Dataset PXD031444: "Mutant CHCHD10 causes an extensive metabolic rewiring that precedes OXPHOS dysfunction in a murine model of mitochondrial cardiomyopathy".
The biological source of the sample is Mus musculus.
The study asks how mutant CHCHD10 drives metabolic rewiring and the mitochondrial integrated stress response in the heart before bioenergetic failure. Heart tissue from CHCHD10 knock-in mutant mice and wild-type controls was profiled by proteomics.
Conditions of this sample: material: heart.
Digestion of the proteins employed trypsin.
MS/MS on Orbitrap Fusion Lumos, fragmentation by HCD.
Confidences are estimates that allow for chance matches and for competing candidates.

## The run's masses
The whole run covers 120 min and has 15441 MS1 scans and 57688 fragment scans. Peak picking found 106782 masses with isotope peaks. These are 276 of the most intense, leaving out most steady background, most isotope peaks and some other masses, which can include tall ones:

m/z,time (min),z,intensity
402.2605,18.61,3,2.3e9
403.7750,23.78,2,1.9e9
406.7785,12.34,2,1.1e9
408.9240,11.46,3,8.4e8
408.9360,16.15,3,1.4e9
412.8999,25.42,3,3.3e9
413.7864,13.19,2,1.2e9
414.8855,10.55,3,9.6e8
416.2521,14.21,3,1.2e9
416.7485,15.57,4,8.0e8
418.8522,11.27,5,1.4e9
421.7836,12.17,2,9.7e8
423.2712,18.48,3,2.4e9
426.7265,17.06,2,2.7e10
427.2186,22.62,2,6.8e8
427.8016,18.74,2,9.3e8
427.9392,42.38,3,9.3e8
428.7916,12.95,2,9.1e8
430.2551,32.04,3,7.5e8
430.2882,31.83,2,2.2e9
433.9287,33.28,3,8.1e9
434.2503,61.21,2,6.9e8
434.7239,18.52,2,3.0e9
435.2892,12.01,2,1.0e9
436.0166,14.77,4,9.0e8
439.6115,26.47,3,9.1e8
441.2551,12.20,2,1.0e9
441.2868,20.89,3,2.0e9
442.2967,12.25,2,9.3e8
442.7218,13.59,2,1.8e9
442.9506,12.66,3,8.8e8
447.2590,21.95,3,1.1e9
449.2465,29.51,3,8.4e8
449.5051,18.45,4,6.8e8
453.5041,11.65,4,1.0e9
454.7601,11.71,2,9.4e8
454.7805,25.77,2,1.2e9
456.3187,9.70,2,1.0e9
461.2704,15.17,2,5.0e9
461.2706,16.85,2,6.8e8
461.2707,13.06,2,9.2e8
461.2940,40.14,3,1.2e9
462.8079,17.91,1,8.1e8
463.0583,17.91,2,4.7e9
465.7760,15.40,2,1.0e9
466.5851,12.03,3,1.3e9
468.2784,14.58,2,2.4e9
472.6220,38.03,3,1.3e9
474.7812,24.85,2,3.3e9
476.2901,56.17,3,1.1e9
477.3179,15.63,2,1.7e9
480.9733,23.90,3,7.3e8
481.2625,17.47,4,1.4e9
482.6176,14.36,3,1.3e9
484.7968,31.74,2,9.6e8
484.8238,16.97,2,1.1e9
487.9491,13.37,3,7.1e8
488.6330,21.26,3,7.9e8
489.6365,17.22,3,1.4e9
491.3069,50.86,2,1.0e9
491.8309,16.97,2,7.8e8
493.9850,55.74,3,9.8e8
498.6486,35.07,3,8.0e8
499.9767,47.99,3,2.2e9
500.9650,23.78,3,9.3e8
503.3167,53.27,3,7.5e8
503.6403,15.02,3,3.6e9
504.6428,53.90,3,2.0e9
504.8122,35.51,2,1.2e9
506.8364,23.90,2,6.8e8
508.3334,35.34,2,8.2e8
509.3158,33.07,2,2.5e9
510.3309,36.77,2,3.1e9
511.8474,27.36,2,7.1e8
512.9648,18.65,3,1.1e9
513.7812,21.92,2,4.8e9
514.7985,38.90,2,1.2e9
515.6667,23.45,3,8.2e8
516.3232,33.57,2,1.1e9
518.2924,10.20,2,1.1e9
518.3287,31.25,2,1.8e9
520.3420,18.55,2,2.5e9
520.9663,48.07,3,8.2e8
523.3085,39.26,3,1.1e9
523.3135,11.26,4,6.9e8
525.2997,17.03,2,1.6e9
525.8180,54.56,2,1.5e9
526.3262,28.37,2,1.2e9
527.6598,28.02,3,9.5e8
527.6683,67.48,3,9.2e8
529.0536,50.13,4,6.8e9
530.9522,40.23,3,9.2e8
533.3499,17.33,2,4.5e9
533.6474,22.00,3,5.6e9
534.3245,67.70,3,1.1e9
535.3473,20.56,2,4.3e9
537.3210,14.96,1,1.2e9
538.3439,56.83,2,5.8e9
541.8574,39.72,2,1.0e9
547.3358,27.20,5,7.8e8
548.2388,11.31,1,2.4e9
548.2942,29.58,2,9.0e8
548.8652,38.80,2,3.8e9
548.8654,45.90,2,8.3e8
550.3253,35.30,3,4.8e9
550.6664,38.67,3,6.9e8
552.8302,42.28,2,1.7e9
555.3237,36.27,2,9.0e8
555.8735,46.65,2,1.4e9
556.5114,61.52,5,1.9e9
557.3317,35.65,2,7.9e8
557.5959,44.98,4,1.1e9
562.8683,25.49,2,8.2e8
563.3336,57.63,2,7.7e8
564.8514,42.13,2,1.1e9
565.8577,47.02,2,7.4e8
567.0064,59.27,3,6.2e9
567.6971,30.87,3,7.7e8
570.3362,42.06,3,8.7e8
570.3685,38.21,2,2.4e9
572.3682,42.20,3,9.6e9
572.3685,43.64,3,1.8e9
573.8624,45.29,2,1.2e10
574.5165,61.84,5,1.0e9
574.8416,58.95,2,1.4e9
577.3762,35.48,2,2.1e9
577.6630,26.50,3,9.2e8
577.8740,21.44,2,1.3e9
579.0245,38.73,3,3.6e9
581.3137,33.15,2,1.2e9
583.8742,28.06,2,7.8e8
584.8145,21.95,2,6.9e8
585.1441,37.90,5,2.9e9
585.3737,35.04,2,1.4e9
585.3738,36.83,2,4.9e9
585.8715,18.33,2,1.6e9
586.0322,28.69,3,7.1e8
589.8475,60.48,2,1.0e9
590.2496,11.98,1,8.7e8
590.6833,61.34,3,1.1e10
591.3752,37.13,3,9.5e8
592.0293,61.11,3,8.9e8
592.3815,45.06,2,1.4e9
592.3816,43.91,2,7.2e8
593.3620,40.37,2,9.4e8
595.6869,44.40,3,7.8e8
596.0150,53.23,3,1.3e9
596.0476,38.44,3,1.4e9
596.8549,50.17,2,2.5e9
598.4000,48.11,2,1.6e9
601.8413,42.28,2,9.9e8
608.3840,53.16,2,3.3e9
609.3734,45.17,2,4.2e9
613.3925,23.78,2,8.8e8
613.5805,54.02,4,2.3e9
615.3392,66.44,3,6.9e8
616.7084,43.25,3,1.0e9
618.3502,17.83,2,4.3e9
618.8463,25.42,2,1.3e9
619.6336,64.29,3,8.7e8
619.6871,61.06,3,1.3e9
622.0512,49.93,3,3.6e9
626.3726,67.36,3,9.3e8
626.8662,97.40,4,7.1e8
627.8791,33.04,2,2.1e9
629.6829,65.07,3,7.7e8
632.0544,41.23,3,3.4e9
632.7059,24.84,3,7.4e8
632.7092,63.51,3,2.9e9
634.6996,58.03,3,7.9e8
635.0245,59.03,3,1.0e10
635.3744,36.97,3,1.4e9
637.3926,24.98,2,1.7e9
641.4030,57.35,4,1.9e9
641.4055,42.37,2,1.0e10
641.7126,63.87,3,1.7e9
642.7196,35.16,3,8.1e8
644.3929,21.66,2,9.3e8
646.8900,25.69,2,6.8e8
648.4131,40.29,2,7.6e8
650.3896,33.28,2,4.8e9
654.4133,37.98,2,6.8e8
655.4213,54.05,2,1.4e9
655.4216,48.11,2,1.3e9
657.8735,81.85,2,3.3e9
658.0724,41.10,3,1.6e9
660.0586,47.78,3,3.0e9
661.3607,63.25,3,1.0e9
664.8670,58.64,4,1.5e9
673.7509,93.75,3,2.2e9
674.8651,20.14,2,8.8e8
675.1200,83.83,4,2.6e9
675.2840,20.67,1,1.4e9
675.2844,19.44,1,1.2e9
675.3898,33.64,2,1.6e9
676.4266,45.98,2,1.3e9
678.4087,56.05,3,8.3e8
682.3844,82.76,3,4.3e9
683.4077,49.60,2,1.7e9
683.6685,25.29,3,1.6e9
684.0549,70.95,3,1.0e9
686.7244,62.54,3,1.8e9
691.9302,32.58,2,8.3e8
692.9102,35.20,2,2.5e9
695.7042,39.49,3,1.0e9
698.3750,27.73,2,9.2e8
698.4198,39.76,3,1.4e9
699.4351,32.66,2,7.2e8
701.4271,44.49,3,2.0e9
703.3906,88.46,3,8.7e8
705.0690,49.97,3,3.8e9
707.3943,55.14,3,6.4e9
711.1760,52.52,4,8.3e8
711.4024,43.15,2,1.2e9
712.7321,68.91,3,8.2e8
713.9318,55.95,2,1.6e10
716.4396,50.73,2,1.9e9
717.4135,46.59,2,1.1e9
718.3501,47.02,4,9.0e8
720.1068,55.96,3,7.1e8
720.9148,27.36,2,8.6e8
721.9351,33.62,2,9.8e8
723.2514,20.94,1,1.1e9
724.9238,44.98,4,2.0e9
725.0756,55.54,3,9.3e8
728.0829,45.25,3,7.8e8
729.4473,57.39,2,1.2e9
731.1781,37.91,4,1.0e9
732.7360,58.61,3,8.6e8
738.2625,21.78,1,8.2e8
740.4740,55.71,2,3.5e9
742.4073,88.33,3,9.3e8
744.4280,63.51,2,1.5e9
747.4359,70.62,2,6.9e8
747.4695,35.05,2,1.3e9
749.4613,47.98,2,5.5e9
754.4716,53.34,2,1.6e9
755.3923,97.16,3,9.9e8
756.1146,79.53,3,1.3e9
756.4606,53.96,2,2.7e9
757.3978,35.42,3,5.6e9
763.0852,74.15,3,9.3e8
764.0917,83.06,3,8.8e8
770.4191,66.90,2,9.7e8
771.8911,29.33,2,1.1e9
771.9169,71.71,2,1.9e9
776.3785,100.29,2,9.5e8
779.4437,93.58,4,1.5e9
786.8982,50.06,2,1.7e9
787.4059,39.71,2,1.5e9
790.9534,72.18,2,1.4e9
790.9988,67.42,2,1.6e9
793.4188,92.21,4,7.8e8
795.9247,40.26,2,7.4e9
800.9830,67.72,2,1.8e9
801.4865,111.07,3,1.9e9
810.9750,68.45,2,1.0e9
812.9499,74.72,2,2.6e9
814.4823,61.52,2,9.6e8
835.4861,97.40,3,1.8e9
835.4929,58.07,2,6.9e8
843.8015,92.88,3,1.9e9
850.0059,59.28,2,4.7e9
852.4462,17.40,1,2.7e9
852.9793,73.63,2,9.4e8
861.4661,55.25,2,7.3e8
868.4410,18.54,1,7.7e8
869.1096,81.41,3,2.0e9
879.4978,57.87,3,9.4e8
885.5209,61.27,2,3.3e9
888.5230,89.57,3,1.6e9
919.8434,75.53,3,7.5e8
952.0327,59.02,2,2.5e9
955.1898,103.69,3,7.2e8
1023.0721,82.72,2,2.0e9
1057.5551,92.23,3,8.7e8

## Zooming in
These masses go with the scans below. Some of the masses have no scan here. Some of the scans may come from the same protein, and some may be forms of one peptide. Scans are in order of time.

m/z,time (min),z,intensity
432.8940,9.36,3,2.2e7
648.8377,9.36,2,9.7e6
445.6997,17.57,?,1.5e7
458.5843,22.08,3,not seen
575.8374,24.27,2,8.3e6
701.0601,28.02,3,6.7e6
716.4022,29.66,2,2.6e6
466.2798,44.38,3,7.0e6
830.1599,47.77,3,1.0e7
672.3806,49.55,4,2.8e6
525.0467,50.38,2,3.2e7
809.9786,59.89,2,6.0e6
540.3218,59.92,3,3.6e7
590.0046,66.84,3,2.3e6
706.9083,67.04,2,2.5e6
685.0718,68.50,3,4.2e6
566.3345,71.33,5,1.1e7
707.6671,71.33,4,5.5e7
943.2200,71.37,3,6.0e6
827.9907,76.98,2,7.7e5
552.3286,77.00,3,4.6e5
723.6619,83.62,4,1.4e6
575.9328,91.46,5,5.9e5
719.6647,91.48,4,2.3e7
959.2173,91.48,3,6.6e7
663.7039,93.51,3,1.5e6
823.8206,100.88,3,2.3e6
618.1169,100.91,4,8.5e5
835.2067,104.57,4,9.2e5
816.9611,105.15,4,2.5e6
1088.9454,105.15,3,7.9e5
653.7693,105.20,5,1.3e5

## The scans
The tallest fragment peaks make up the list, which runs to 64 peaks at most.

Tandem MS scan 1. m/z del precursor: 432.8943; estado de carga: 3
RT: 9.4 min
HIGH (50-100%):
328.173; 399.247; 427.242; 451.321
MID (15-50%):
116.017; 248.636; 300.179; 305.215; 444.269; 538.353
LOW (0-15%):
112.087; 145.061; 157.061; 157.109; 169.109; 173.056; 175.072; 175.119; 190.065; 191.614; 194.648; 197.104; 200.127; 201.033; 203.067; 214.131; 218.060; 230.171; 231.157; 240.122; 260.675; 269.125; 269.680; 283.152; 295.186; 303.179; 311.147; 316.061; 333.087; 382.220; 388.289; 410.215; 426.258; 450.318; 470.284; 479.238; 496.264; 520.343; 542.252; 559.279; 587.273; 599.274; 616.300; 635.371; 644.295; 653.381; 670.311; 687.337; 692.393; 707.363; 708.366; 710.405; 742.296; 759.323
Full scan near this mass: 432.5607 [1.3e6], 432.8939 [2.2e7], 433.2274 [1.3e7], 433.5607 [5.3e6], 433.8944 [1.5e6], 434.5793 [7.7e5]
Rank 1: RGNVC(+57.02)GDSK(+304.21)
Match confidence: almost certain
Explained peaks:
| m/z | ion |
|---|---|
| 112.087 | R-NH3 immonium |
| 145.061 | internal-GD-CO |
| 173.056 | internal-GD |
| 175.072 | internal-DS-CO |
| 190.065 | internal-C(+57.02)G-CO |
| 197.104 | b2-NH3 |
| 203.067 | internal-DS |
| 214.131 | b2 |
| 218.060 | internal-C(+57.02)G |
| 260.675 | y2-H2O++ |
| 269.680 | y2++ |
| 300.179 | a3 |
| 305.215 | tag ion |
| 311.147 | b3-NH3 |
| 328.173 | b3 |
| 333.087 | internal-C(+57.02)GD |
| 399.247 | a4 |
| 410.215 | b4-NH3 |
| 427.242 | b4 |
| 451.321 | y1 |
| 520.343 | y2-H2O |
| 538.353 | y2 |
| 559.279 | a5 |
| 587.273 | b5 |
| 616.300 | a6 |
| 635.371 | y3-H2O |
| 644.295 | b6 |
| 653.381 | y3 |
| 692.393 | y4-H2O |
| 710.405 | y4 |
| 742.296 | b7-NH3 |
| 759.323 | b7 |

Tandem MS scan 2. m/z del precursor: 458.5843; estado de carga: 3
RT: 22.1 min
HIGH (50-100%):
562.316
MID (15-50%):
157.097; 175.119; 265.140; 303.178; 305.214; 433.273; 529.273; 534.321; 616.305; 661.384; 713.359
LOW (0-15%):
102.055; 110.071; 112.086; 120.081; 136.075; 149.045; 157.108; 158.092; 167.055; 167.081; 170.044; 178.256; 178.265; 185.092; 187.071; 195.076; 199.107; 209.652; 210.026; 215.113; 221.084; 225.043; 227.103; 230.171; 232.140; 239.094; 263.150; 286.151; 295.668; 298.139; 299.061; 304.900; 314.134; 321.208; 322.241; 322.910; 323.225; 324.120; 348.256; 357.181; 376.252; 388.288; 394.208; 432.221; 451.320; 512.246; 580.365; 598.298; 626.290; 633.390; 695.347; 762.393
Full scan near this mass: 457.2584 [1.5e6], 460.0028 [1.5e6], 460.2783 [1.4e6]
Rank 1: (+304.21)-AGEVPSPEAGR
Match confidence: almost certain
Explained peaks:
| m/z | ion |
|---|---|
| 102.055 | E immonium |
| 112.086 | R-NH3 immonium |
| 157.097 | internal-PS-CO |
| 157.108 | y1-H2O |
| 158.092 | y1-NH3 |
| 167.081 | internal-PS-H2O |
| 175.119 | y1 |
| 185.092 | internal-PS |
| 187.071 | internal-GE |
| 199.107 | internal-PE-CO |
| 215.113 | y2-NH3 |
| 227.103 | internal-PE |
| 232.140 | y2 |
| 265.140 | y5++ |
| 286.151 | y3-NH3 |
| 298.139 | internal-PEA |
| 303.178 | y3 |
| 305.214 | tag ion |
| 314.134 | internal-SPE |
| 348.256 | a1 |
| 357.181 | y7++ |
| 376.252 | b1 |
| 432.221 | y4 |
| 433.273 | b2 |
| 512.246 | y5-NH3 |
| 529.273 | y5 |
| 534.321 | a3 |
| 562.316 | b3 |
| 598.298 | y6-H2O |
| 616.305 | y6 |
| 633.390 | a4 |
| 661.384 | b4 |
| 695.347 | y7-H2O |
| 713.359 | y7 |

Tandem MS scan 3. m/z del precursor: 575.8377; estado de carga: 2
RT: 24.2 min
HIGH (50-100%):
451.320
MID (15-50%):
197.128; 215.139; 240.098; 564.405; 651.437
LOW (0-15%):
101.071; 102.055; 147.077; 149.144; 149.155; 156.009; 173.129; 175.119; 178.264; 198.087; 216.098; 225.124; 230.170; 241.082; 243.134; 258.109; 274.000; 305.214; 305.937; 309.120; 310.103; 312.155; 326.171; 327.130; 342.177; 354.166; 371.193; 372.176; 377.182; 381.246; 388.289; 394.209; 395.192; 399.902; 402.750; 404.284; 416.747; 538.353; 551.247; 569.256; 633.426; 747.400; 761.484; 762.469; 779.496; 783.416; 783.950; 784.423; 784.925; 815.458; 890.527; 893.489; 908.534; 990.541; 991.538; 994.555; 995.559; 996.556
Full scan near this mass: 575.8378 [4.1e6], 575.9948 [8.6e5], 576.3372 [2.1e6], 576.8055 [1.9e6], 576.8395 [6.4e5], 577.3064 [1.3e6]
Rank 1: ELEQSIK(+304.21)
Match confidence: almost certain
Explained peaks:
| m/z | ion |
|---|---|
| 101.071 | Q immonium |
| 102.055 | a1 |
| 198.087 | internal-QS-H2O |
| 215.139 | a2 |
| 216.098 | internal-QS |
| 225.124 | b2-H2O |
| 240.098 | internal-EQ-H2O |
| 243.134 | b2 |
| 258.109 | internal-EQ |
| 305.214 | tag ion |
| 354.166 | b3-H2O |
| 371.193 | internal-LEQ |
| 372.176 | b3 |
| 381.246 | y4-H2O++ |
| 451.320 | y1 |
| 564.405 | y2 |
| 569.256 | b5-H2O |
| 633.426 | y3-H2O |
| 651.437 | y3 |
| 761.484 | y4-H2O |
| 762.469 | y4-NH3 |
| 779.496 | y4 |
| 890.527 | y5-H2O |
| 908.534 | y5 |

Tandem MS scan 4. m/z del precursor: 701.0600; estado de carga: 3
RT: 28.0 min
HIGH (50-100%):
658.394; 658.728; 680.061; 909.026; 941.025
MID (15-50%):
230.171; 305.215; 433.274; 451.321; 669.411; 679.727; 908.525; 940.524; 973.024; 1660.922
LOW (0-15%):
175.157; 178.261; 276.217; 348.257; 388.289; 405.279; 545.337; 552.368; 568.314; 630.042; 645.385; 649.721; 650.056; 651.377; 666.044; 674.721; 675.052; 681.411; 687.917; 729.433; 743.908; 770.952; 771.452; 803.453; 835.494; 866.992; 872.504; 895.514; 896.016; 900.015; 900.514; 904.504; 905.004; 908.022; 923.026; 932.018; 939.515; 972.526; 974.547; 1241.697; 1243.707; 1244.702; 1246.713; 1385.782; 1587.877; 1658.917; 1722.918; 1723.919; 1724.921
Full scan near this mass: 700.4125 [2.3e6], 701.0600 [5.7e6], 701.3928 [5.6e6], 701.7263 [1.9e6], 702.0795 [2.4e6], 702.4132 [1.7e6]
Rank 1: (+304.21)-QM(+15.99)M(+15.99)GGFK(+304.21)ETK(+304.21)
Match confidence: highly likely
Explained peaks:
| m/z | ion |
|---|---|
| 305.215 | tag ion |
| 405.279 | a1 |
| 433.274 | b1 |
| 451.321 | y1 |
| 552.368 | y2 |
| 679.727 | prec-CH4SO+++ |
| 680.061 | prec-CH4SO+++ iso1 |
| 681.411 | y3 |
| 687.917 | y7++ |

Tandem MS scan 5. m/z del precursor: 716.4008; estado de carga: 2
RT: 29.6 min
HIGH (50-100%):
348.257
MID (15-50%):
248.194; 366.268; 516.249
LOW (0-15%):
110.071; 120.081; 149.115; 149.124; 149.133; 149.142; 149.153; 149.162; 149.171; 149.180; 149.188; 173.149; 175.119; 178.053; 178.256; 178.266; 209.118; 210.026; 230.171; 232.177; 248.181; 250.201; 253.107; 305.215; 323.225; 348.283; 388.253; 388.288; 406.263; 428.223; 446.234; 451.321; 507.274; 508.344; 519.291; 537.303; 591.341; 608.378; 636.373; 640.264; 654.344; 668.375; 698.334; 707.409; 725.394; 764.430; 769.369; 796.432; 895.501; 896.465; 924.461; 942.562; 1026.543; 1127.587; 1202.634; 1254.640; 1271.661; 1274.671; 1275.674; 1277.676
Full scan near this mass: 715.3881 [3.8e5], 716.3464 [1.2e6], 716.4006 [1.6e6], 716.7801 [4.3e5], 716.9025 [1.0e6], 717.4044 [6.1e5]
Rank 1: (+304.21)-TMVAGC(+57.02)GK(+304.21)
Match confidence: almost certain
Explained peaks:
| m/z | ion |
|---|---|
| 305.215 | tag ion |
| 406.263 | b1 |
| 451.321 | y1 |
| 508.344 | y2 |
| 519.291 | b2-H2O |
| 537.303 | b2 |
| 608.378 | a3 |
| 636.373 | b3 |
| 668.375 | y3 |
| 707.409 | b4 |
| 725.394 | y4 |
| 764.430 | b5 |
| 796.432 | y5 |
| 895.501 | y6 |
| 896.465 | a6 |
| 924.461 | b6 |
| 1026.543 | y7 |

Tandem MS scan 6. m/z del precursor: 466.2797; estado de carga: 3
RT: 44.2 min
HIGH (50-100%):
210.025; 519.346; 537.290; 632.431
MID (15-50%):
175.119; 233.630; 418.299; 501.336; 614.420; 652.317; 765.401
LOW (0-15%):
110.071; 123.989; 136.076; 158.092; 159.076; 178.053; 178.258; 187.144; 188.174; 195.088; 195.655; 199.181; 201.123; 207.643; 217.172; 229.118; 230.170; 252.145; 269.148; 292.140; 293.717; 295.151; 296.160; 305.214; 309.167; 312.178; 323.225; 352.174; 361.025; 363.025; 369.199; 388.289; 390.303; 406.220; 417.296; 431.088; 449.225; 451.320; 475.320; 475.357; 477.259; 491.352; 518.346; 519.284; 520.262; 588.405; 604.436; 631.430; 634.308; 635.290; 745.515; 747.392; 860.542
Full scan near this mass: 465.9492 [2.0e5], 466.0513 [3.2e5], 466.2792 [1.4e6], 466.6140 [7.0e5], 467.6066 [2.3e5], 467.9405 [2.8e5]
Rank 1: (+304.21)-ITIIDAPGHR
Match confidence: almost certain
Explained peaks:
| m/z | ion |
|---|---|
| 110.071 | H immonium |
| 158.092 | y1-NH3 |
| 175.119 | y1 |
| 195.088 | internal-GH |
| 201.123 | internal-ID-CO |
| 229.118 | internal-ID |
| 233.630 | y4++ |
| 269.148 | y5++ |
| 292.140 | internal-PGH |
| 295.151 | y2-NH3 |
| 305.214 | tag ion |
| 312.178 | y2 |
| 352.174 | y3-NH3 |
| 369.199 | y3 |
| 390.303 | a1 |
| 418.299 | b1 |
| 449.225 | y4-NH3 |
| 491.352 | a2 |
| 501.336 | b2-H2O |
| 519.346 | b2 |
| 520.262 | y5-NH3 |
| 537.290 | y5 |
| 604.436 | a3 |
| 614.420 | b3-H2O |
| 632.431 | b3 |
| 634.308 | y6-H2O |
| 635.290 | y6-NH3 |
| 652.317 | y6 |
| 745.515 | b4 |
| 747.392 | y7-H2O |
| 765.401 | y7 |
| 860.542 | b5 |

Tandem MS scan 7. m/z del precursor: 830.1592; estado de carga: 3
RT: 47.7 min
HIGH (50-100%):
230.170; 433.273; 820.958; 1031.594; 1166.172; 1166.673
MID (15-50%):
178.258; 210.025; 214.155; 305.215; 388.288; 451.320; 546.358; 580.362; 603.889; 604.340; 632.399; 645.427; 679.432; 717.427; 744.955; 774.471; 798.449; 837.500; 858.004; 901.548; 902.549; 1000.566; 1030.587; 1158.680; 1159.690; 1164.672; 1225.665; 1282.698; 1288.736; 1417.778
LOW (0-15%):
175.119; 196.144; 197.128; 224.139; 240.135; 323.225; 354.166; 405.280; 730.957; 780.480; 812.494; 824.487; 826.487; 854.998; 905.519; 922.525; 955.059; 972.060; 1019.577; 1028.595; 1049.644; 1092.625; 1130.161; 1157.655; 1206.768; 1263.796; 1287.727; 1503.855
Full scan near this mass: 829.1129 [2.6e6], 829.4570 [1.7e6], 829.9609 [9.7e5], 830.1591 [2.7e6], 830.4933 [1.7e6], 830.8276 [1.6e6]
Rank 1: (+304.21)-QLVEK(+304.21)GPQYGTVEK(+304.21)
Match confidence: almost certain
Explained peaks:
| m/z | ion |
|---|---|
| 305.215 | tag ion |
| 405.280 | a1 |
| 433.273 | b1 |
| 451.320 | y1 |
| 546.358 | b2 |
| 580.362 | y2 |
| 603.889 | b5++ |
| 604.340 | y8-H2O++ |
| 632.399 | b6++ |
| 645.427 | b3 |
| 679.432 | y3 |
| 744.955 | b8++ |
| 774.471 | b4 |
| 780.480 | y4 |
| 824.487 | prec-NH3+++ |
| 826.487 | b9++ |
| 837.500 | y5 |
| 854.998 | b10++ |
| 858.004 | y10++ |
| 905.519 | b11++ |
| 922.525 | y11++ |
| 955.059 | b12++ |
| 972.060 | y12++ |
| 1000.566 | y6 |
| 1019.577 | b13++ |
| 1028.595 | y13++ |
| 1206.768 | b5 |
| 1225.665 | y8 |
| 1263.796 | b6 |
| 1282.698 | y9 |

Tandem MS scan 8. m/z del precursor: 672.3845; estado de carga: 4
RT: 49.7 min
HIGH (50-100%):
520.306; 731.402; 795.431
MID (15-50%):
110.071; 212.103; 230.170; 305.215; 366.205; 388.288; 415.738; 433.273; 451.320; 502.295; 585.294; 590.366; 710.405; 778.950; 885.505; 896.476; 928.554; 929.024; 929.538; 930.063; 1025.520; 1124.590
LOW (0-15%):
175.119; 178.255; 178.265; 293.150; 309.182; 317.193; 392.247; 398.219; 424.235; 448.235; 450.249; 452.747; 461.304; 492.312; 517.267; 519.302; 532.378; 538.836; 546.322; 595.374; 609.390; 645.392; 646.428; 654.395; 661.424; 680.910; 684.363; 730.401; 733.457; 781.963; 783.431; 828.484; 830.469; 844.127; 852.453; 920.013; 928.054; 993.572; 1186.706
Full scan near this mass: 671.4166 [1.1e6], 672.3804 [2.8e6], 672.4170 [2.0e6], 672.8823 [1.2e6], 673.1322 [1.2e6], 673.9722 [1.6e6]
Rank 1: (+304.21)-GASPNVSNVK(+304.21)VETPLHMAAR
Match confidence: highly likely
Explained peaks:
| m/z | ion |
|---|---|
| 110.071 | H immonium |
| 175.119 | y1 |
| 212.103 | internal-PN |
| 293.150 | y5++ |
| 305.215 | tag ion |
| 317.193 | y3 |
| 398.219 | y7++ |
| 433.273 | b2 |
| 448.235 | y4 |
| 492.312 | a3 |
| 502.295 | b3-H2O |
| 520.306 | b3 |
| 532.378 | internal-VK(+304.21) |
| 585.294 | y5 |
| 661.424 | internal-K(+304.21)VE |
| 731.402 | b5 |
| 733.457 | internal-SNVK(+304.21) |
| 778.950 | y11++ |
| 781.963 | b10++ |
| 795.431 | y7 |
| 828.484 | y12++ |
| 830.469 | b6 |
| 885.505 | y13++ |
| 896.476 | y8 |
| 920.013 | y14-H2O++ |
| 929.024 | y14++ |
| 1025.520 | y9 |
| 1124.590 | y10 |

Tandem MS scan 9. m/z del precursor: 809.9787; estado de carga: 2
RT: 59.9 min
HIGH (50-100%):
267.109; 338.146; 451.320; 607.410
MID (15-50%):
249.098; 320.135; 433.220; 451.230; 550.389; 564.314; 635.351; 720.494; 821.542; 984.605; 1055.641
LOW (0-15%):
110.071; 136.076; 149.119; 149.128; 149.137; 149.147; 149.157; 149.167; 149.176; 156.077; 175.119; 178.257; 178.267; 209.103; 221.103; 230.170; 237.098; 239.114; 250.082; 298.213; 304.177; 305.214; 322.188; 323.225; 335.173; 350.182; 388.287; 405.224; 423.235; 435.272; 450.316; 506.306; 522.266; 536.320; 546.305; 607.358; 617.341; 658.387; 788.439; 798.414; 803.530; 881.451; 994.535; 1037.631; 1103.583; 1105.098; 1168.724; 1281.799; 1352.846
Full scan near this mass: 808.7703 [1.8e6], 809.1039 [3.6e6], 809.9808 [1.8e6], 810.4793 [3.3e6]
Rank 1: EHALLAYTLGVK(+304.21)
Match confidence: almost certain
Explained peaks:
| m/z | ion |
|---|---|
| 110.071 | H immonium |
| 136.076 | Y immonium |
| 209.103 | internal-HA |
| 239.114 | a2 |
| 249.098 | b2-H2O |
| 267.109 | b2 |
| 298.213 | internal-ALL |
| 305.214 | tag ion |
| 320.135 | b3-H2O |
| 322.188 | internal-HAL |
| 338.146 | b3 |
| 423.235 | a4 |
| 433.220 | b4-H2O |
| 435.272 | internal-HALL |
| 451.230 | b4 |
| 451.320 | y1 |
| 536.320 | a5 |
| 546.305 | b5-H2O |
| 550.389 | y2 |
| 564.314 | b5 |
| 607.358 | a6 |
| 607.410 | y3 |
| 617.341 | b6-H2O |
| 635.351 | b6 |
| 720.494 | y4 |
| 798.414 | b7 |
| 803.530 | y5-H2O |
| 821.542 | y5 |
| 881.451 | b8-H2O |
| 984.605 | y6 |
| 994.535 | b9-H2O |
| 1037.631 | y7-H2O |
| 1055.641 | y7 |
| 1168.724 | y8 |
| 1281.799 | y9 |
| 1352.846 | y10 |

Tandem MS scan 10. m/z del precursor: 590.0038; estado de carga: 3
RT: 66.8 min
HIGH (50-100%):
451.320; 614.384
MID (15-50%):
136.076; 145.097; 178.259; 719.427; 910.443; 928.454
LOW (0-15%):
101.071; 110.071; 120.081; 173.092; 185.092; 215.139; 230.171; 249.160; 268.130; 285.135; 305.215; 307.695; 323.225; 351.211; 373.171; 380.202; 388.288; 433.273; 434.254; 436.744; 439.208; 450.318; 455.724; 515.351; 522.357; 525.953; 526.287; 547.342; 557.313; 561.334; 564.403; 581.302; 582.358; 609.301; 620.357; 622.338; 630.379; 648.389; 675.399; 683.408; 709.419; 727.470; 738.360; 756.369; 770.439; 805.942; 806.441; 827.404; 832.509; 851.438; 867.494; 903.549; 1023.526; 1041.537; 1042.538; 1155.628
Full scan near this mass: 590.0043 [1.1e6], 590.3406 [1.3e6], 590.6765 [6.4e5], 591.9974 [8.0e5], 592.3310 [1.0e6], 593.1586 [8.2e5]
Rank 1: TAEAVHFATLLYK(+304.21)
Match confidence: almost certain
Explained peaks:
| m/z | ion |
|---|---|
| 110.071 | H immonium |
| 120.081 | F immonium |
| 136.076 | Y immonium |
| 145.097 | a2 |
| 173.092 | b2 |
| 215.139 | internal-TL |
| 285.135 | internal-HF |
| 305.215 | tag ion |
| 307.695 | y2++ |
| 373.171 | b4 |
| 451.320 | y1 |
| 455.724 | b9-H2O++ |
| 581.302 | a6 |
| 609.301 | b6 |
| 614.384 | y2 |
| 727.470 | y3 |
| 738.360 | b7-H2O |
| 756.369 | b7 |
| 827.404 | b8 |
| 910.443 | b9-H2O |
| 928.454 | b9 |
| 1023.526 | b10-H2O |
| 1041.537 | b10 |
| 1042.538 | b10 iso1 |

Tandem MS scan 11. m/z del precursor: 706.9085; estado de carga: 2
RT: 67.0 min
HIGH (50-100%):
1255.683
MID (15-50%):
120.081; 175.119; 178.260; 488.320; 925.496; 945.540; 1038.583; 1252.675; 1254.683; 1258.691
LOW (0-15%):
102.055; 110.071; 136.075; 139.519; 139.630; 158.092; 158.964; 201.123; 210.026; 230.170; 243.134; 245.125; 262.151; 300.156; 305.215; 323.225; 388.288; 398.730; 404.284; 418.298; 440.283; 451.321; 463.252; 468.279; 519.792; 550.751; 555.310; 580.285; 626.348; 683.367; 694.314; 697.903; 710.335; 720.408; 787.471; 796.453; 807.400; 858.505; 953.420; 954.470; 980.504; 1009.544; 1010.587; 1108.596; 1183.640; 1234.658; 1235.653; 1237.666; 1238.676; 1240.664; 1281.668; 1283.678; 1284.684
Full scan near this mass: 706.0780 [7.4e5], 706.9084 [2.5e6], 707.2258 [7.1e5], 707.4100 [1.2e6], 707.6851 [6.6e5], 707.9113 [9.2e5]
Rank 1: (+304.21)-YSAGLELLSR
Match confidence: almost certain
Explained peaks:
| m/z | ion |
|---|---|
| 102.055 | E immonium |
| 136.075 | Y immonium |
| 158.092 | y1-NH3 |
| 175.119 | y1 |
| 245.125 | y2-NH3 |
| 262.151 | y2 |
| 300.156 | internal-GLE |
| 305.215 | tag ion |
| 440.283 | a1 |
| 468.279 | b1 |
| 488.320 | y4 |
| 555.310 | b2 |
| 626.348 | b3 |
| 683.367 | b4 |
| 697.903 | prec-H2O++ |
| 787.471 | y7 |
| 796.453 | b5 |
| 858.505 | y8 |
| 925.496 | b6 |
| 945.540 | y9 |
| 1010.587 | a7 |
| 1038.583 | b7 |

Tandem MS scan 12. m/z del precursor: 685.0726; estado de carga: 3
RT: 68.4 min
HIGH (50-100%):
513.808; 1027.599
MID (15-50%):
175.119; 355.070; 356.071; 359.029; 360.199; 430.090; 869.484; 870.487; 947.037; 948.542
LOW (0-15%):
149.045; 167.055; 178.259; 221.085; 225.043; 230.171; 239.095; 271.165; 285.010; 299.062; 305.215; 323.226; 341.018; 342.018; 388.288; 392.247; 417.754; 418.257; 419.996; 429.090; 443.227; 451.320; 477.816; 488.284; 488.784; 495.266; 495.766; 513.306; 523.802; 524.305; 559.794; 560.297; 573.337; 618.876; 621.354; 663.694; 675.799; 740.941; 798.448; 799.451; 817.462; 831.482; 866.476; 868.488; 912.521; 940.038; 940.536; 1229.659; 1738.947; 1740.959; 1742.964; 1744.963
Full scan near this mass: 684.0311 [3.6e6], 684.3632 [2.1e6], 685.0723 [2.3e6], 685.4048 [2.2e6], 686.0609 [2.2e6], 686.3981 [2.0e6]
Rank 1: (+304.21)-SK(+304.21)SDPIMLLRER
Match confidence: almost certain
Explained peaks:
| m/z | ion |
|---|---|
| 175.119 | y1 |
| 305.215 | tag ion |
| 392.247 | b1 |
| 443.227 | y3-NH3 |
| 513.808 | b4++ |
| 573.337 | y4 |
| 618.876 | b6++ |
| 740.941 | b8++ |
| 799.451 | y6-H2O |
| 817.462 | y6 |
| 831.482 | y11++ |
| 912.521 | y7-H2O |
| 940.038 | b11++ |
| 940.536 | b11++ iso1 |
| 1027.599 | y8 |
| 1229.659 | y10 |

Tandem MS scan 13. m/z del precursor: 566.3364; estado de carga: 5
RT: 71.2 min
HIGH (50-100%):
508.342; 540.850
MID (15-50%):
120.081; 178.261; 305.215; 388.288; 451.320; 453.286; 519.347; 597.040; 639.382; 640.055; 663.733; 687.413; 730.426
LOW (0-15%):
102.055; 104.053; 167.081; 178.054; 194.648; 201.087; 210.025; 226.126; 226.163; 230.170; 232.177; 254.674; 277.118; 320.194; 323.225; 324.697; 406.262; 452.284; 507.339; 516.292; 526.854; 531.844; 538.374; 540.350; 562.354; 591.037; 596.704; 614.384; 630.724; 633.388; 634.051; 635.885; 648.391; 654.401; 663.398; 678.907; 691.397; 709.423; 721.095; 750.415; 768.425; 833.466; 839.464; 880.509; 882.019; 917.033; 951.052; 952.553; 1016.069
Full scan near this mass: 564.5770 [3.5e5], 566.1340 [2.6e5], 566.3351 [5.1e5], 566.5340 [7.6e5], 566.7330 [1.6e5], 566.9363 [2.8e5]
Rank 1: (+304.21)-TIEK(+304.21)FEK(+304.21)EAAEMGK(+304.21)
Match confidence: almost certain
Explained peaks:
| m/z | ion |
|---|---|
| 102.055 | E immonium |
| 104.053 | M immonium |
| 120.081 | F immonium |
| 201.087 | internal-EA |
| 226.163 | y1++ |
| 254.674 | y2++ |
| 277.118 | internal-FE |
| 305.215 | tag ion |
| 320.194 | y3++ |
| 406.262 | b1 |
| 451.320 | y1 |
| 508.342 | y2 |
| 519.347 | b2 |
| 531.844 | b4-H2O++ |
| 540.850 | b4++ |
| 562.354 | internal-EK(+304.21) |
| 597.040 | b7+++ |
| 614.384 | b5++ |
| 633.388 | internal-K(+304.21)EA |
| 639.382 | y3 |
| 640.055 | b8+++ |
| 648.391 | b3 |
| 663.733 | b9+++ |
| 678.907 | b6++ |
| 687.413 | b10+++ |
| 691.397 | internal-EK(+304.21)E |
| 709.423 | internal-EK(+304.21)F |
| 730.426 | b11+++ |
| 750.415 | y4-H2O |
| 768.425 | y4 |
| 839.464 | y5 |

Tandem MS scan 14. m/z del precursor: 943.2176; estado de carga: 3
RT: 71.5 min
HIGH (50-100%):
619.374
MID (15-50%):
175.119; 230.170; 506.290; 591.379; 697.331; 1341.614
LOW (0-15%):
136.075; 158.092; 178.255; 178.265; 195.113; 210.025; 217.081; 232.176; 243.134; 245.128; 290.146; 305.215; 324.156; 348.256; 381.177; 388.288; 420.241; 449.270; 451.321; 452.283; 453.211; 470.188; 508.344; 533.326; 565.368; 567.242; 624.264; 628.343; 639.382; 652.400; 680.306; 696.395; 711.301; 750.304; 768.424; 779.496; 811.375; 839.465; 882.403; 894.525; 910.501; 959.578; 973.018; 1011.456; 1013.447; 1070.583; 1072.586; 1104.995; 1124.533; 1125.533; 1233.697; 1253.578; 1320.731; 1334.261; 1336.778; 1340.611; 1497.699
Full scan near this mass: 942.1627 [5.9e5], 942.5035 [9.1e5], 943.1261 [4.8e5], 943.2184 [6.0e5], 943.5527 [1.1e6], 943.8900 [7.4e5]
Same neutral mass as scan 13, in a different charge state and at about the same time. Recurring here: scan 13's y1, y2, y3, y4 and y5.
Rank 1: (+304.21)-TIEK(+304.21)FEK(+304.21)EAAEMGK(+304.21)
Match confidence: highly likely
Explained peaks:
| m/z | ion |
|---|---|
| 305.215 | tag ion |
| 420.241 | y5++ |
| 451.321 | y1 |
| 508.344 | y2 |
| 639.382 | y3 |
| 768.424 | y4 |
| 839.465 | y5 |
| 910.501 | y6 |
| 959.578 | b8++ |
Likely interfering peptide: (+304.21)-FISPLEDQTVK(+304.21)/2 at m/z 943.05, with b2 565.368, b3 652.400, y4 779.496, y5 894.525, y8 1233.697, y9 1320.731

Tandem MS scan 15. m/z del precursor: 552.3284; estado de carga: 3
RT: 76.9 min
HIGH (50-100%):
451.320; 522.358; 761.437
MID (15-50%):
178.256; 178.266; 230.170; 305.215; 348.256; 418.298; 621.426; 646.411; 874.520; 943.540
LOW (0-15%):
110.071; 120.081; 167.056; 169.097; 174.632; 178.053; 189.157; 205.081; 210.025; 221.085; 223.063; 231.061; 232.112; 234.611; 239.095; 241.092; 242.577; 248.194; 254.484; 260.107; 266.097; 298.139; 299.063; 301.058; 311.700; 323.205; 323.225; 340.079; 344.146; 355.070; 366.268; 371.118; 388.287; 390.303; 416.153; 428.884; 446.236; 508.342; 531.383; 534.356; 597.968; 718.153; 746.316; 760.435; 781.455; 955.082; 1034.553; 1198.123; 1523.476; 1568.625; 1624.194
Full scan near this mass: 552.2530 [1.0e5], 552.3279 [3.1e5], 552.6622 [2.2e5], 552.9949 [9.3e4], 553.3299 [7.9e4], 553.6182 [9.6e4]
Rank 1: (+304.21)-ILDDIC(+57.02)VAK(+304.21)
Match confidence: almost certain
Explained peaks:
| m/z | ion |
|---|---|
| 231.061 | internal-DD |
| 232.112 | internal-C(+57.02)V-CO |
| 260.107 | internal-C(+57.02)V |
| 305.215 | tag ion |
| 344.146 | internal-LDD |
| 390.303 | a1 |
| 418.298 | b1 |
| 451.320 | y1 |
| 522.358 | y2 |
| 531.383 | b2 |
| 621.426 | y3 |
| 646.411 | b3 |
| 761.437 | b4 |
| 781.455 | y4 |
| 874.520 | b5 |
| 1034.553 | b6 |

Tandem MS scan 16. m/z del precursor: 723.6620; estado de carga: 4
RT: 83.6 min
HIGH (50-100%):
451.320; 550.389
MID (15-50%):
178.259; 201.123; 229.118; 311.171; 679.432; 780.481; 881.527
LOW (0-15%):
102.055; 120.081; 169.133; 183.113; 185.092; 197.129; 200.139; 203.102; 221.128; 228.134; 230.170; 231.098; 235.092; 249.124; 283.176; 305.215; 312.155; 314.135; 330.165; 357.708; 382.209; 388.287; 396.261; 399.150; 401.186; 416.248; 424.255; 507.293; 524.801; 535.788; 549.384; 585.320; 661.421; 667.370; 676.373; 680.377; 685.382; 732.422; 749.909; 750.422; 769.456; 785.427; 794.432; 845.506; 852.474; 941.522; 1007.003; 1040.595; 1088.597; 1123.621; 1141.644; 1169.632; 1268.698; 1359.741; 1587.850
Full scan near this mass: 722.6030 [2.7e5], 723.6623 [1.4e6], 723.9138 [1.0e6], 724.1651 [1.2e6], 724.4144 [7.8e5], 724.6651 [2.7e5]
Rank 1: VETGILRPGM(+15.99)VVTFAPVNITTEVK(+304.21)
Match confidence: about even
Also possible: VETGILRP(+15.99)GMVVTFAPVNITTEVK(+304.21) - about even
Explained peaks under the best match:
| m/z | ion |
|---|---|
| 102.055 | E immonium |
| 120.081 | F immonium |
| 169.133 | internal-PV-CO |
| 185.092 | internal-TT-H2O |
| 197.129 | internal-PV |
| 200.139 | internal-NI-CO |
| 201.123 | a2 |
| 203.102 | internal-TT |
| 221.128 | internal-TF-CO |
| 228.134 | internal-NI |
| 229.118 | b2 |
| 231.098 | internal-ET |
| 249.124 | internal-TF |
| 305.215 | tag ion |
| 311.171 | internal-PVN |
| 312.155 | b3-H2O |
| 330.165 | b3 |
| 382.209 | internal-APVN |
| 401.186 | internal-PGM(+15.99)V |
| 424.255 | internal-PVNI |
| 451.320 | y1 |
| 535.788 | b10++ |
| 550.389 | y2 |
| 585.320 | b11++ |
| 661.421 | y3-H2O |
| 676.373 | b13-H2O++ |
| 679.432 | y3 |
| 685.382 | b13++ |
| 749.909 | b14-H2O++ |
| 769.456 | b7 |
| 780.481 | y4 |
| 785.427 | b15-H2O++ |
| 794.432 | b15++ |
| 881.527 | y5 |
| 1141.644 | a11 |
| 1169.632 | b11 |
| 1268.698 | b12 |
| 1587.850 | b15 |

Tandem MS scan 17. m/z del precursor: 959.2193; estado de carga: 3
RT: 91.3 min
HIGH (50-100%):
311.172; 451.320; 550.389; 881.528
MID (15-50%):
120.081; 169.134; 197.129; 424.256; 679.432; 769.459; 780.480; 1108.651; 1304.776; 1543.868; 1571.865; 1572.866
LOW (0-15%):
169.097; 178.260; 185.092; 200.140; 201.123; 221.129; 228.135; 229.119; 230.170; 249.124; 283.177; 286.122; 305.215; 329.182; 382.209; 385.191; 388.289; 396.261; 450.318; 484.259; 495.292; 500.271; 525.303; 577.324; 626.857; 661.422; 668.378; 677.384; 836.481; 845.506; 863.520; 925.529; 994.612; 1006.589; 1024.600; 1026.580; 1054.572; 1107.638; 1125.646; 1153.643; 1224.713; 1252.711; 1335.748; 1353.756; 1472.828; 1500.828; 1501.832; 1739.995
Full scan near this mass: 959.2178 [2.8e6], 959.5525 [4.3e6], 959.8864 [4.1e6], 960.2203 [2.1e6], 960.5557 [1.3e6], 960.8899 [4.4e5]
Rank 1: VETGILRPGMVVTFAPVNITTEVK(+304.21)
Match confidence: almost certain
Explained peaks:
| m/z | ion |
|---|---|
| 120.081 | F immonium |
| 169.097 | internal-AP |
| 169.134 | internal-PV-CO |
| 197.129 | internal-PV |
| 200.140 | internal-NI-CO |
| 201.123 | a2 |
| 221.129 | internal-TF-CO |
| 228.135 | internal-NI |
| 229.119 | b2 |
| 249.124 | internal-TF |
| 286.122 | internal-PGM |
| 305.215 | tag ion |
| 311.172 | internal-PVN |
| 329.182 | internal-NIT |
| 382.209 | internal-APVN |
| 385.191 | internal-PGMV |
| 424.256 | internal-PVNI |
| 451.320 | y1 |
| 484.259 | internal-PGMVV |
| 500.271 | b5 |
| 525.303 | internal-PVNIT |
| 550.389 | y2 |
| 577.324 | b11++ |
| 626.857 | b12++ |
| 661.422 | y3-H2O |
| 668.378 | b13-H2O++ |
| 677.384 | b13++ |
| 679.432 | y3 |
| 769.459 | b7 |
| 780.480 | y4 |
| 863.520 | y5-H2O |
| 881.528 | y5 |
| 994.612 | y6 |
| 1026.580 | a10 |
| 1054.572 | b10 |
| 1108.651 | y7 |
| 1125.646 | a11 |
| 1153.643 | b11 |
| 1224.713 | a12 |
| 1252.711 | b12 |
| 1304.776 | y9 |
| 1335.748 | b13-H2O |
| 1353.756 | b13 |
| 1472.828 | a14 |
| 1500.828 | b14 |
| 1501.832 | b14 iso1 |
| 1543.868 | a15 |
| 1571.865 | b15 |
| 1572.866 | b15 iso1 |

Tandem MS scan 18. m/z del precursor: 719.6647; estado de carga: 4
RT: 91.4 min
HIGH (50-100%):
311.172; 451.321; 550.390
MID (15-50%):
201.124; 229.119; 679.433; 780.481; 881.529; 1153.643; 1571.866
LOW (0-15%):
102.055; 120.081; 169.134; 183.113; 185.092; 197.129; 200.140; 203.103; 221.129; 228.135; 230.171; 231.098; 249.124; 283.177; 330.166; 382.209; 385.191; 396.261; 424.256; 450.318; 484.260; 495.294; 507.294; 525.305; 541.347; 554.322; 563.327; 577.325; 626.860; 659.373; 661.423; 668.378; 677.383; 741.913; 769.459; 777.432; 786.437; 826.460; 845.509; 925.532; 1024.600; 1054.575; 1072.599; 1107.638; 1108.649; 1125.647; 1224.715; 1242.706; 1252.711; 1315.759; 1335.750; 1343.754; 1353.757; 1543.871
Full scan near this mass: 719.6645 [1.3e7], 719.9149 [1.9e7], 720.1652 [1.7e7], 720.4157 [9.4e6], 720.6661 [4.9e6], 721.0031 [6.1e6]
Same neutral mass as scan 17, in a different charge state and at about the same time. The peaks in common include that scan's b13++, b15, y1, y2, y3, y4, y5 and y7.
Rank 1: VETGILRPGMVVTFAPVNITTEVK(+304.21)
Match confidence: almost certain
Explained peaks:
| m/z | ion |
|---|---|
| 102.055 | E immonium |
| 120.081 | F immonium |
| 169.134 | internal-PV-CO |
| 185.092 | internal-TT-H2O |
| 197.129 | internal-PV |
| 200.140 | internal-NI-CO |
| 201.124 | a2 |
| 203.103 | internal-TT |
| 221.129 | internal-TF-CO |
| 228.135 | internal-NI |
| 229.119 | b2 |
| 231.098 | internal-ET |
| 249.124 | internal-TF |
| 311.172 | internal-PVN |
| 330.166 | b3 |
| 382.209 | internal-APVN |
| 385.191 | internal-PGMV |
| 424.256 | internal-PVNI |
| 451.321 | y1 |
| 484.260 | internal-PGMVV |
| 525.305 | internal-PVNIT |
| 550.390 | y2 |
| 577.325 | b11++ |
| 626.860 | b12++ |
| 661.423 | y3-H2O |
| 668.378 | b13-H2O++ |
| 677.383 | b13++ |
| 679.433 | y3 |
| 741.913 | b14-H2O++ |
| 769.459 | b7 |
| 777.432 | b15-H2O++ |
| 780.481 | y4 |
| 786.437 | b15++ |
| 881.529 | y5 |
| 1054.575 | b10 |
| 1108.649 | y7 |
| 1125.647 | a11 |
| 1153.643 | b11 |
| 1224.715 | a12 |
| 1252.711 | b12 |
| 1315.759 | y22-NH3++ |
| 1335.750 | b13-H2O |
| 1353.757 | b13 |
| 1543.871 | a15 |
| 1571.866 | b15 |

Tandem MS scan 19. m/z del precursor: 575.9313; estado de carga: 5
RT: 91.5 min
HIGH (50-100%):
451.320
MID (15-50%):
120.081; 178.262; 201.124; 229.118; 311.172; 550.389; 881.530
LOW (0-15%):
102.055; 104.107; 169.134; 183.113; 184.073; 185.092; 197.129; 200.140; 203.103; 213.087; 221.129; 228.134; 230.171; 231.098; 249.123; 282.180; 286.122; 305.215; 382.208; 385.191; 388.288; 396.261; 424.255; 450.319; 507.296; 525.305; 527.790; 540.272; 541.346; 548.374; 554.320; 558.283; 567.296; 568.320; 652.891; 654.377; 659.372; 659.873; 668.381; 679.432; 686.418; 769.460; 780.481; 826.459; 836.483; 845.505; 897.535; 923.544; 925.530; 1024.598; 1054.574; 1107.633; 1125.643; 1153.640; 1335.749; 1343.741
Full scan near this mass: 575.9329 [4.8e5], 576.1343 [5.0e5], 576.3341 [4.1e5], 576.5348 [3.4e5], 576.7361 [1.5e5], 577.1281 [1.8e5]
Same neutral mass as scan 18, in a different charge state and at about the same time. Recurring here: that scan's b7, b10, b11, y1, y2, y3, y4 and y5.
Rank 1: VETGILRPGMVVTFAPVNITTEVK(+304.21)
Match confidence: highly likely
Explained peaks:
| m/z | ion |
|---|---|
| 102.055 | E immonium |
| 120.081 | F immonium |
| 169.134 | internal-PV-CO |
| 185.092 | internal-TT-H2O |
| 197.129 | internal-PV |
| 200.140 | internal-NI-CO |
| 201.124 | a2 |
| 203.103 | internal-TT |
| 213.087 | internal-ET-H2O |
| 221.129 | internal-TF-CO |
| 228.134 | internal-NI |
| 229.118 | b2 |
| 231.098 | internal-ET |
| 249.123 | internal-TF |
| 286.122 | internal-PGM |
| 305.215 | tag ion |
| 311.172 | internal-PVN |
| 382.208 | internal-APVN |
| 385.191 | internal-PGMV |
| 424.255 | internal-PVNI |
| 451.320 | y1 |
| 525.305 | internal-PVNIT |
| 527.790 | b10++ |
| 550.389 | y2 |
| 568.320 | b11-H2O++ |
| 652.891 | y9++ |
| 668.381 | b13-H2O++ |
| 679.432 | y3 |
| 769.460 | b7 |
| 780.481 | y4 |
| 881.530 | y5 |
| 1054.574 | b10 |
| 1125.643 | a11 |
| 1153.640 | b11 |
| 1335.749 | b13-H2O |

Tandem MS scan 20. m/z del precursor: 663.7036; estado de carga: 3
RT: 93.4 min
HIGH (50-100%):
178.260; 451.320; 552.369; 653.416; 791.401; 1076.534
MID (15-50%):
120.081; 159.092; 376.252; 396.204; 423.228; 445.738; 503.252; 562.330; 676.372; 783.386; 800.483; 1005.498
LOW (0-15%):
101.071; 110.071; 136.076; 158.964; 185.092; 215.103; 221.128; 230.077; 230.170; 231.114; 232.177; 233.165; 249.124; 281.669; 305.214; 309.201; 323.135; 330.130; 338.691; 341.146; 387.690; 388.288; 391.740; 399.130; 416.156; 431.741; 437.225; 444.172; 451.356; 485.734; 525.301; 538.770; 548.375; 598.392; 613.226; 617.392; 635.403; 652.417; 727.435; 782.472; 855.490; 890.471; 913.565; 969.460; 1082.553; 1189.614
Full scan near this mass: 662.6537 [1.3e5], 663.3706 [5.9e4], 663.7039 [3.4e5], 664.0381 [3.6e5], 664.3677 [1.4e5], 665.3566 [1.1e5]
Rank 1: (+304.21)-AWNDVDALFTTK(+304.21)
Match confidence: almost certain
Explained peaks:
| m/z | ion |
|---|---|
| 120.081 | F immonium |
| 159.092 | W immonium |
| 215.103 | internal-DV |
| 221.128 | internal-FT-CO |
| 230.077 | internal-ND |
| 231.114 | internal-FT-H2O |
| 249.124 | internal-FT |
| 305.214 | tag ion |
| 330.130 | internal-DVD |
| 376.252 | b1 |
| 391.740 | y4-H2O++ |
| 416.156 | internal-WND |
| 444.172 | internal-NDVD |
| 451.320 | y1 |
| 552.369 | y2 |
| 562.330 | b2 |
| 635.403 | y3-H2O |
| 653.416 | y3 |
| 676.372 | b3 |
| 782.472 | y4-H2O |
| 791.401 | b4 |
| 800.483 | y4 |
| 890.471 | b5 |
| 913.565 | y5 |
| 1005.498 | b6 |
| 1076.534 | b7 |
| 1189.614 | b8 |

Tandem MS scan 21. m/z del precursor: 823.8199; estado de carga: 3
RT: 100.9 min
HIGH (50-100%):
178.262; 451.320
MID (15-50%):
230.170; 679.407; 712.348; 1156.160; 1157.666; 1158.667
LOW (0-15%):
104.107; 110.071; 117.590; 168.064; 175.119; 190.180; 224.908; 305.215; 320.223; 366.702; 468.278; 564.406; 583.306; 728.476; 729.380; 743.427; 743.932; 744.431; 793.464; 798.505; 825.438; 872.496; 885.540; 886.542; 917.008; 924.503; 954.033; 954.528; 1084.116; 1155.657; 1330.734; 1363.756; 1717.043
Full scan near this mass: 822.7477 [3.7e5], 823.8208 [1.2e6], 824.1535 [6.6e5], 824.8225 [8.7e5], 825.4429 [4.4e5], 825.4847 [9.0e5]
Rank 1: (+304.21)-YDEIVK(+304.21)EVSAYIK(+304.21)
Match confidence: almost certain
Explained peaks:
| m/z | ion |
|---|---|
| 305.215 | tag ion |
| 451.320 | y1 |
| 468.278 | b1 |
| 564.406 | y2 |
| 583.306 | b2 |
| 712.348 | b3 |
| 743.427 | b7++ |
| 743.932 | b7++ iso1 |
| 744.431 | b7++ iso2 |
| 798.505 | y4 |
| 825.438 | b4 |
| 885.540 | y5 |
| 886.542 | y5 iso1 |
| 924.503 | b5 |

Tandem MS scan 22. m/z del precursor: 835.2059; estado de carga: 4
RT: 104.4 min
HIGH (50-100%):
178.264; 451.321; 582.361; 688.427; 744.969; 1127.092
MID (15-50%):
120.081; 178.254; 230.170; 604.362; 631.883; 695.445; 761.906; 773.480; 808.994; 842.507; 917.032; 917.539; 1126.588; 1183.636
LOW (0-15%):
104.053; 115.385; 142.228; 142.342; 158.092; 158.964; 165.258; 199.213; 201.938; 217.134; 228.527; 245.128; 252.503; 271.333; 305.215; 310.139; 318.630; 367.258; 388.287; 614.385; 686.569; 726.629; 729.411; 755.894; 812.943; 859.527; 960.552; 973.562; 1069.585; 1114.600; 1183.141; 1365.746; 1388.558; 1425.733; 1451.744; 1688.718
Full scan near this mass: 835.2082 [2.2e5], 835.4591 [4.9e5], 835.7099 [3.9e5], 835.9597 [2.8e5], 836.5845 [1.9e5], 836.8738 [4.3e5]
Rank 1: (+304.21)-GLEPEK(+304.21)IIGATDSC(+57.02)GDLMFLMK(+304.21)
Match confidence: almost certain
Explained peaks:
| m/z | ion |
|---|---|
| 104.053 | M immonium |
| 120.081 | F immonium |
| 305.215 | tag ion |
| 451.321 | y1 |
| 582.361 | y2 |
| 604.362 | b3 |
| 631.883 | b6++ |
| 688.427 | b7++ |
| 695.445 | y3 |
| 744.969 | b8++ |
| 773.480 | b9++ |
| 808.994 | b10++ |
| 842.507 | y4 |
| 859.527 | b11++ |
| 917.032 | b12++ |
| 917.539 | b12++ iso1 |
| 960.552 | b13++ |
| 973.562 | y5 |
| 1126.588 | b16++ |
| 1127.092 | b16++ iso1 |
| 1183.141 | b17++ |
| 1183.636 | y7-H2O |

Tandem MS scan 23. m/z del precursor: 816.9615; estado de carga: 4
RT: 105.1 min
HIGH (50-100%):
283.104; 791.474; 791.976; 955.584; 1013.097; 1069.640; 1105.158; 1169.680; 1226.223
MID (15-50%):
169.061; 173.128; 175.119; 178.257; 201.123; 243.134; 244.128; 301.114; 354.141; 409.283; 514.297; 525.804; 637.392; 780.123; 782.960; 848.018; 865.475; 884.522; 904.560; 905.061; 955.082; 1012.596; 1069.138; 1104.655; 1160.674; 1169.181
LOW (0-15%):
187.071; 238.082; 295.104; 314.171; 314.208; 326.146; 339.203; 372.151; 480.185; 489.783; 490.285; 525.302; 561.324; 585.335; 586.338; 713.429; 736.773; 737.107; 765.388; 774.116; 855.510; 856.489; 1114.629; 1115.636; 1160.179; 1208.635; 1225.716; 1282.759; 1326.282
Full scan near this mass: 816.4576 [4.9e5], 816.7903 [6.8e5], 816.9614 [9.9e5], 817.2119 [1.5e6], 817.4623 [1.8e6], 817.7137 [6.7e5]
Rank 1: EGNASGVSLLEALDTILPPTRPTDK(+304.21)PLR
Match confidence: almost certain
Explained peaks:
| m/z | ion |
|---|---|
| 169.061 | b2-H2O |
| 175.119 | y1 |
| 187.071 | b2 |
| 244.128 | internal-SGV |
| 283.104 | b3-H2O |
| 301.114 | b3 |
| 314.171 | internal-LEA |
| 314.208 | internal-SLL |
| 354.141 | b4-H2O |
| 372.151 | b4 |
| 409.283 | y4++ |
| 736.773 | y17+++ |
| 737.107 | y17+++ iso1 |
| 782.960 | y11-NH3++ |
| 791.474 | y11++ |
| 791.976 | y11++ iso1 |
| 848.018 | y12++ |
| 904.560 | y13++ |
| 905.061 | y13++ iso1 |
| 955.082 | y14++ |
| 955.584 | y14++ iso1 |
| 1012.596 | y15++ |
| 1013.097 | y15++ iso1 |
| 1069.138 | y16++ |
| 1069.640 | y16++ iso1 |
| 1104.655 | y17++ |
| 1160.179 | y18-H2O++ |
| 1160.674 | y18-NH3++ |
| 1169.181 | y18++ |
| 1225.716 | y19++ |

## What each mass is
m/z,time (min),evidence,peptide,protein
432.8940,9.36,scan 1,RGNVC(+57.02)GDSK(+304.21),Eef1a2
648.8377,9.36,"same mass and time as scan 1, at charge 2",RGNVC(+57.02)GDSK(+304.21),Eef1a2
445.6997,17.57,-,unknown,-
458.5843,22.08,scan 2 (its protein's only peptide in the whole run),(+304.21)-AGEVPSPEAGR,Mtfp1 (rests on one peptide)
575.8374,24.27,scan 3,ELEQSIK(+304.21),Pacsin2
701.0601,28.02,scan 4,(+304.21)-QM(+15.99)M(+15.99)GGFK(+304.21)ETK(+304.21),Pacsin2
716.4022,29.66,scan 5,(+304.21)-TMVAGC(+57.02)GK(+304.21),Cd151
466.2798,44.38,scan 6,(+304.21)-ITIIDAPGHR,Eef1a2
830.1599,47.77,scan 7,(+304.21)-QLVEK(+304.21)GPQYGTVEK(+304.21),Pacsin2
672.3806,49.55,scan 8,(+304.21)-GASPNVSNVK(+304.21)VETPLHMAAR,Ank1
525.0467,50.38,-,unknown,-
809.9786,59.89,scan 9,EHALLAYTLGVK(+304.21),Eef1a2 (or a close relative)
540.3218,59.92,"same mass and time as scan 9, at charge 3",EHALLAYTLGVK(+304.21),Eef1a2 (or a close relative)
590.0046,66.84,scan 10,TAEAVHFATLLYK(+304.21),Ank1
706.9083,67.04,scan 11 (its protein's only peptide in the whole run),(+304.21)-YSAGLELLSR,Dtnbp1 (rests on one peptide)
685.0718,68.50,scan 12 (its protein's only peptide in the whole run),(+304.21)-SK(+304.21)SDPIMLLRER,Pdha2 (rests on one peptide)
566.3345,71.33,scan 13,(+304.21)-TIEK(+304.21)FEK(+304.21)EAAEMGK(+304.21),Eef1a2 (or a close relative)
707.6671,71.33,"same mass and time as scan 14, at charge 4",(+304.21)-TIEK(+304.21)FEK(+304.21)EAAEMGK(+304.21),Eef1a2 (or a close relative)
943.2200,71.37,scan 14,(+304.21)-TIEK(+304.21)FEK(+304.21)EAAEMGK(+304.21),Eef1a2 (or a close relative)
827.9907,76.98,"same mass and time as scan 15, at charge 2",(+304.21)-ILDDIC(+57.02)VAK(+304.21),Kars1
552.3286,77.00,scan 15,(+304.21)-ILDDIC(+57.02)VAK(+304.21),Kars1
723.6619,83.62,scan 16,VETGILRPGM(+15.99)VVTFAPVNITTEVK(+304.21) (site uncertain),Eef1a2
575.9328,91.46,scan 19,VETGILRPGMVVTFAPVNITTEVK(+304.21),Eef1a2
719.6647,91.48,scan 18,VETGILRPGMVVTFAPVNITTEVK(+304.21),Eef1a2
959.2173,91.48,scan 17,VETGILRPGMVVTFAPVNITTEVK(+304.21),Eef1a2
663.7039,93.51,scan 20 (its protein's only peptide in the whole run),(+304.21)-AWNDVDALFTTK(+304.21),Vipas39 (rests on one peptide)
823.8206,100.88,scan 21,(+304.21)-YDEIVK(+304.21)EVSAYIK(+304.21),Eef1a2
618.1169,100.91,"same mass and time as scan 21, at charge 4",(+304.21)-YDEIVK(+304.21)EVSAYIK(+304.21),Eef1a2
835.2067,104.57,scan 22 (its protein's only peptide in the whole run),(+304.21)-GLEPEK(+304.21)IIGATDSC(+57.02)GDLMFLMK(+304.21),Cbx5 (rests on one peptide)
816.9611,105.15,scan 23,EGNASGVSLLEALDTILPPTRPTDK(+304.21)PLR,Eef1a2
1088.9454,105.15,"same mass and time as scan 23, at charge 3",EGNASGVSLLEALDTILPPTRPTDK(+304.21)PLR,Eef1a2
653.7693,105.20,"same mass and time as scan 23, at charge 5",EGNASGVSLLEALDTILPPTRPTDK(+304.21)PLR,Eef1a2

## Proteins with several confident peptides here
- Scans 1, 6, 9, 13, 14, 16, 17, 18, 19, 21 and 23: 7 peptides of Elongation factor 1-alpha 2 (Eef1a2, P62631). These scans cover residues 38-51, 87-96, 135-146, 167-179, 220-247, 267-290 and 322-330 of its 463 residues. 2 of the peptides could also come from a close relative.
- Scans 3, 4 and 7: 3 peptides of Protein kinase C and casein kinase substrate in neurons protein 2 (Pacsin2, Q9WVE8). These scans cover residues 68-81, 123-132 and 269-275 of its 486 residues.
- Scans 8 and 10: 2 peptides of Ankyrin-1 (Ank1, Q02357). These scans cover residues 423-442 and 1215-1227 of its 1862 residues.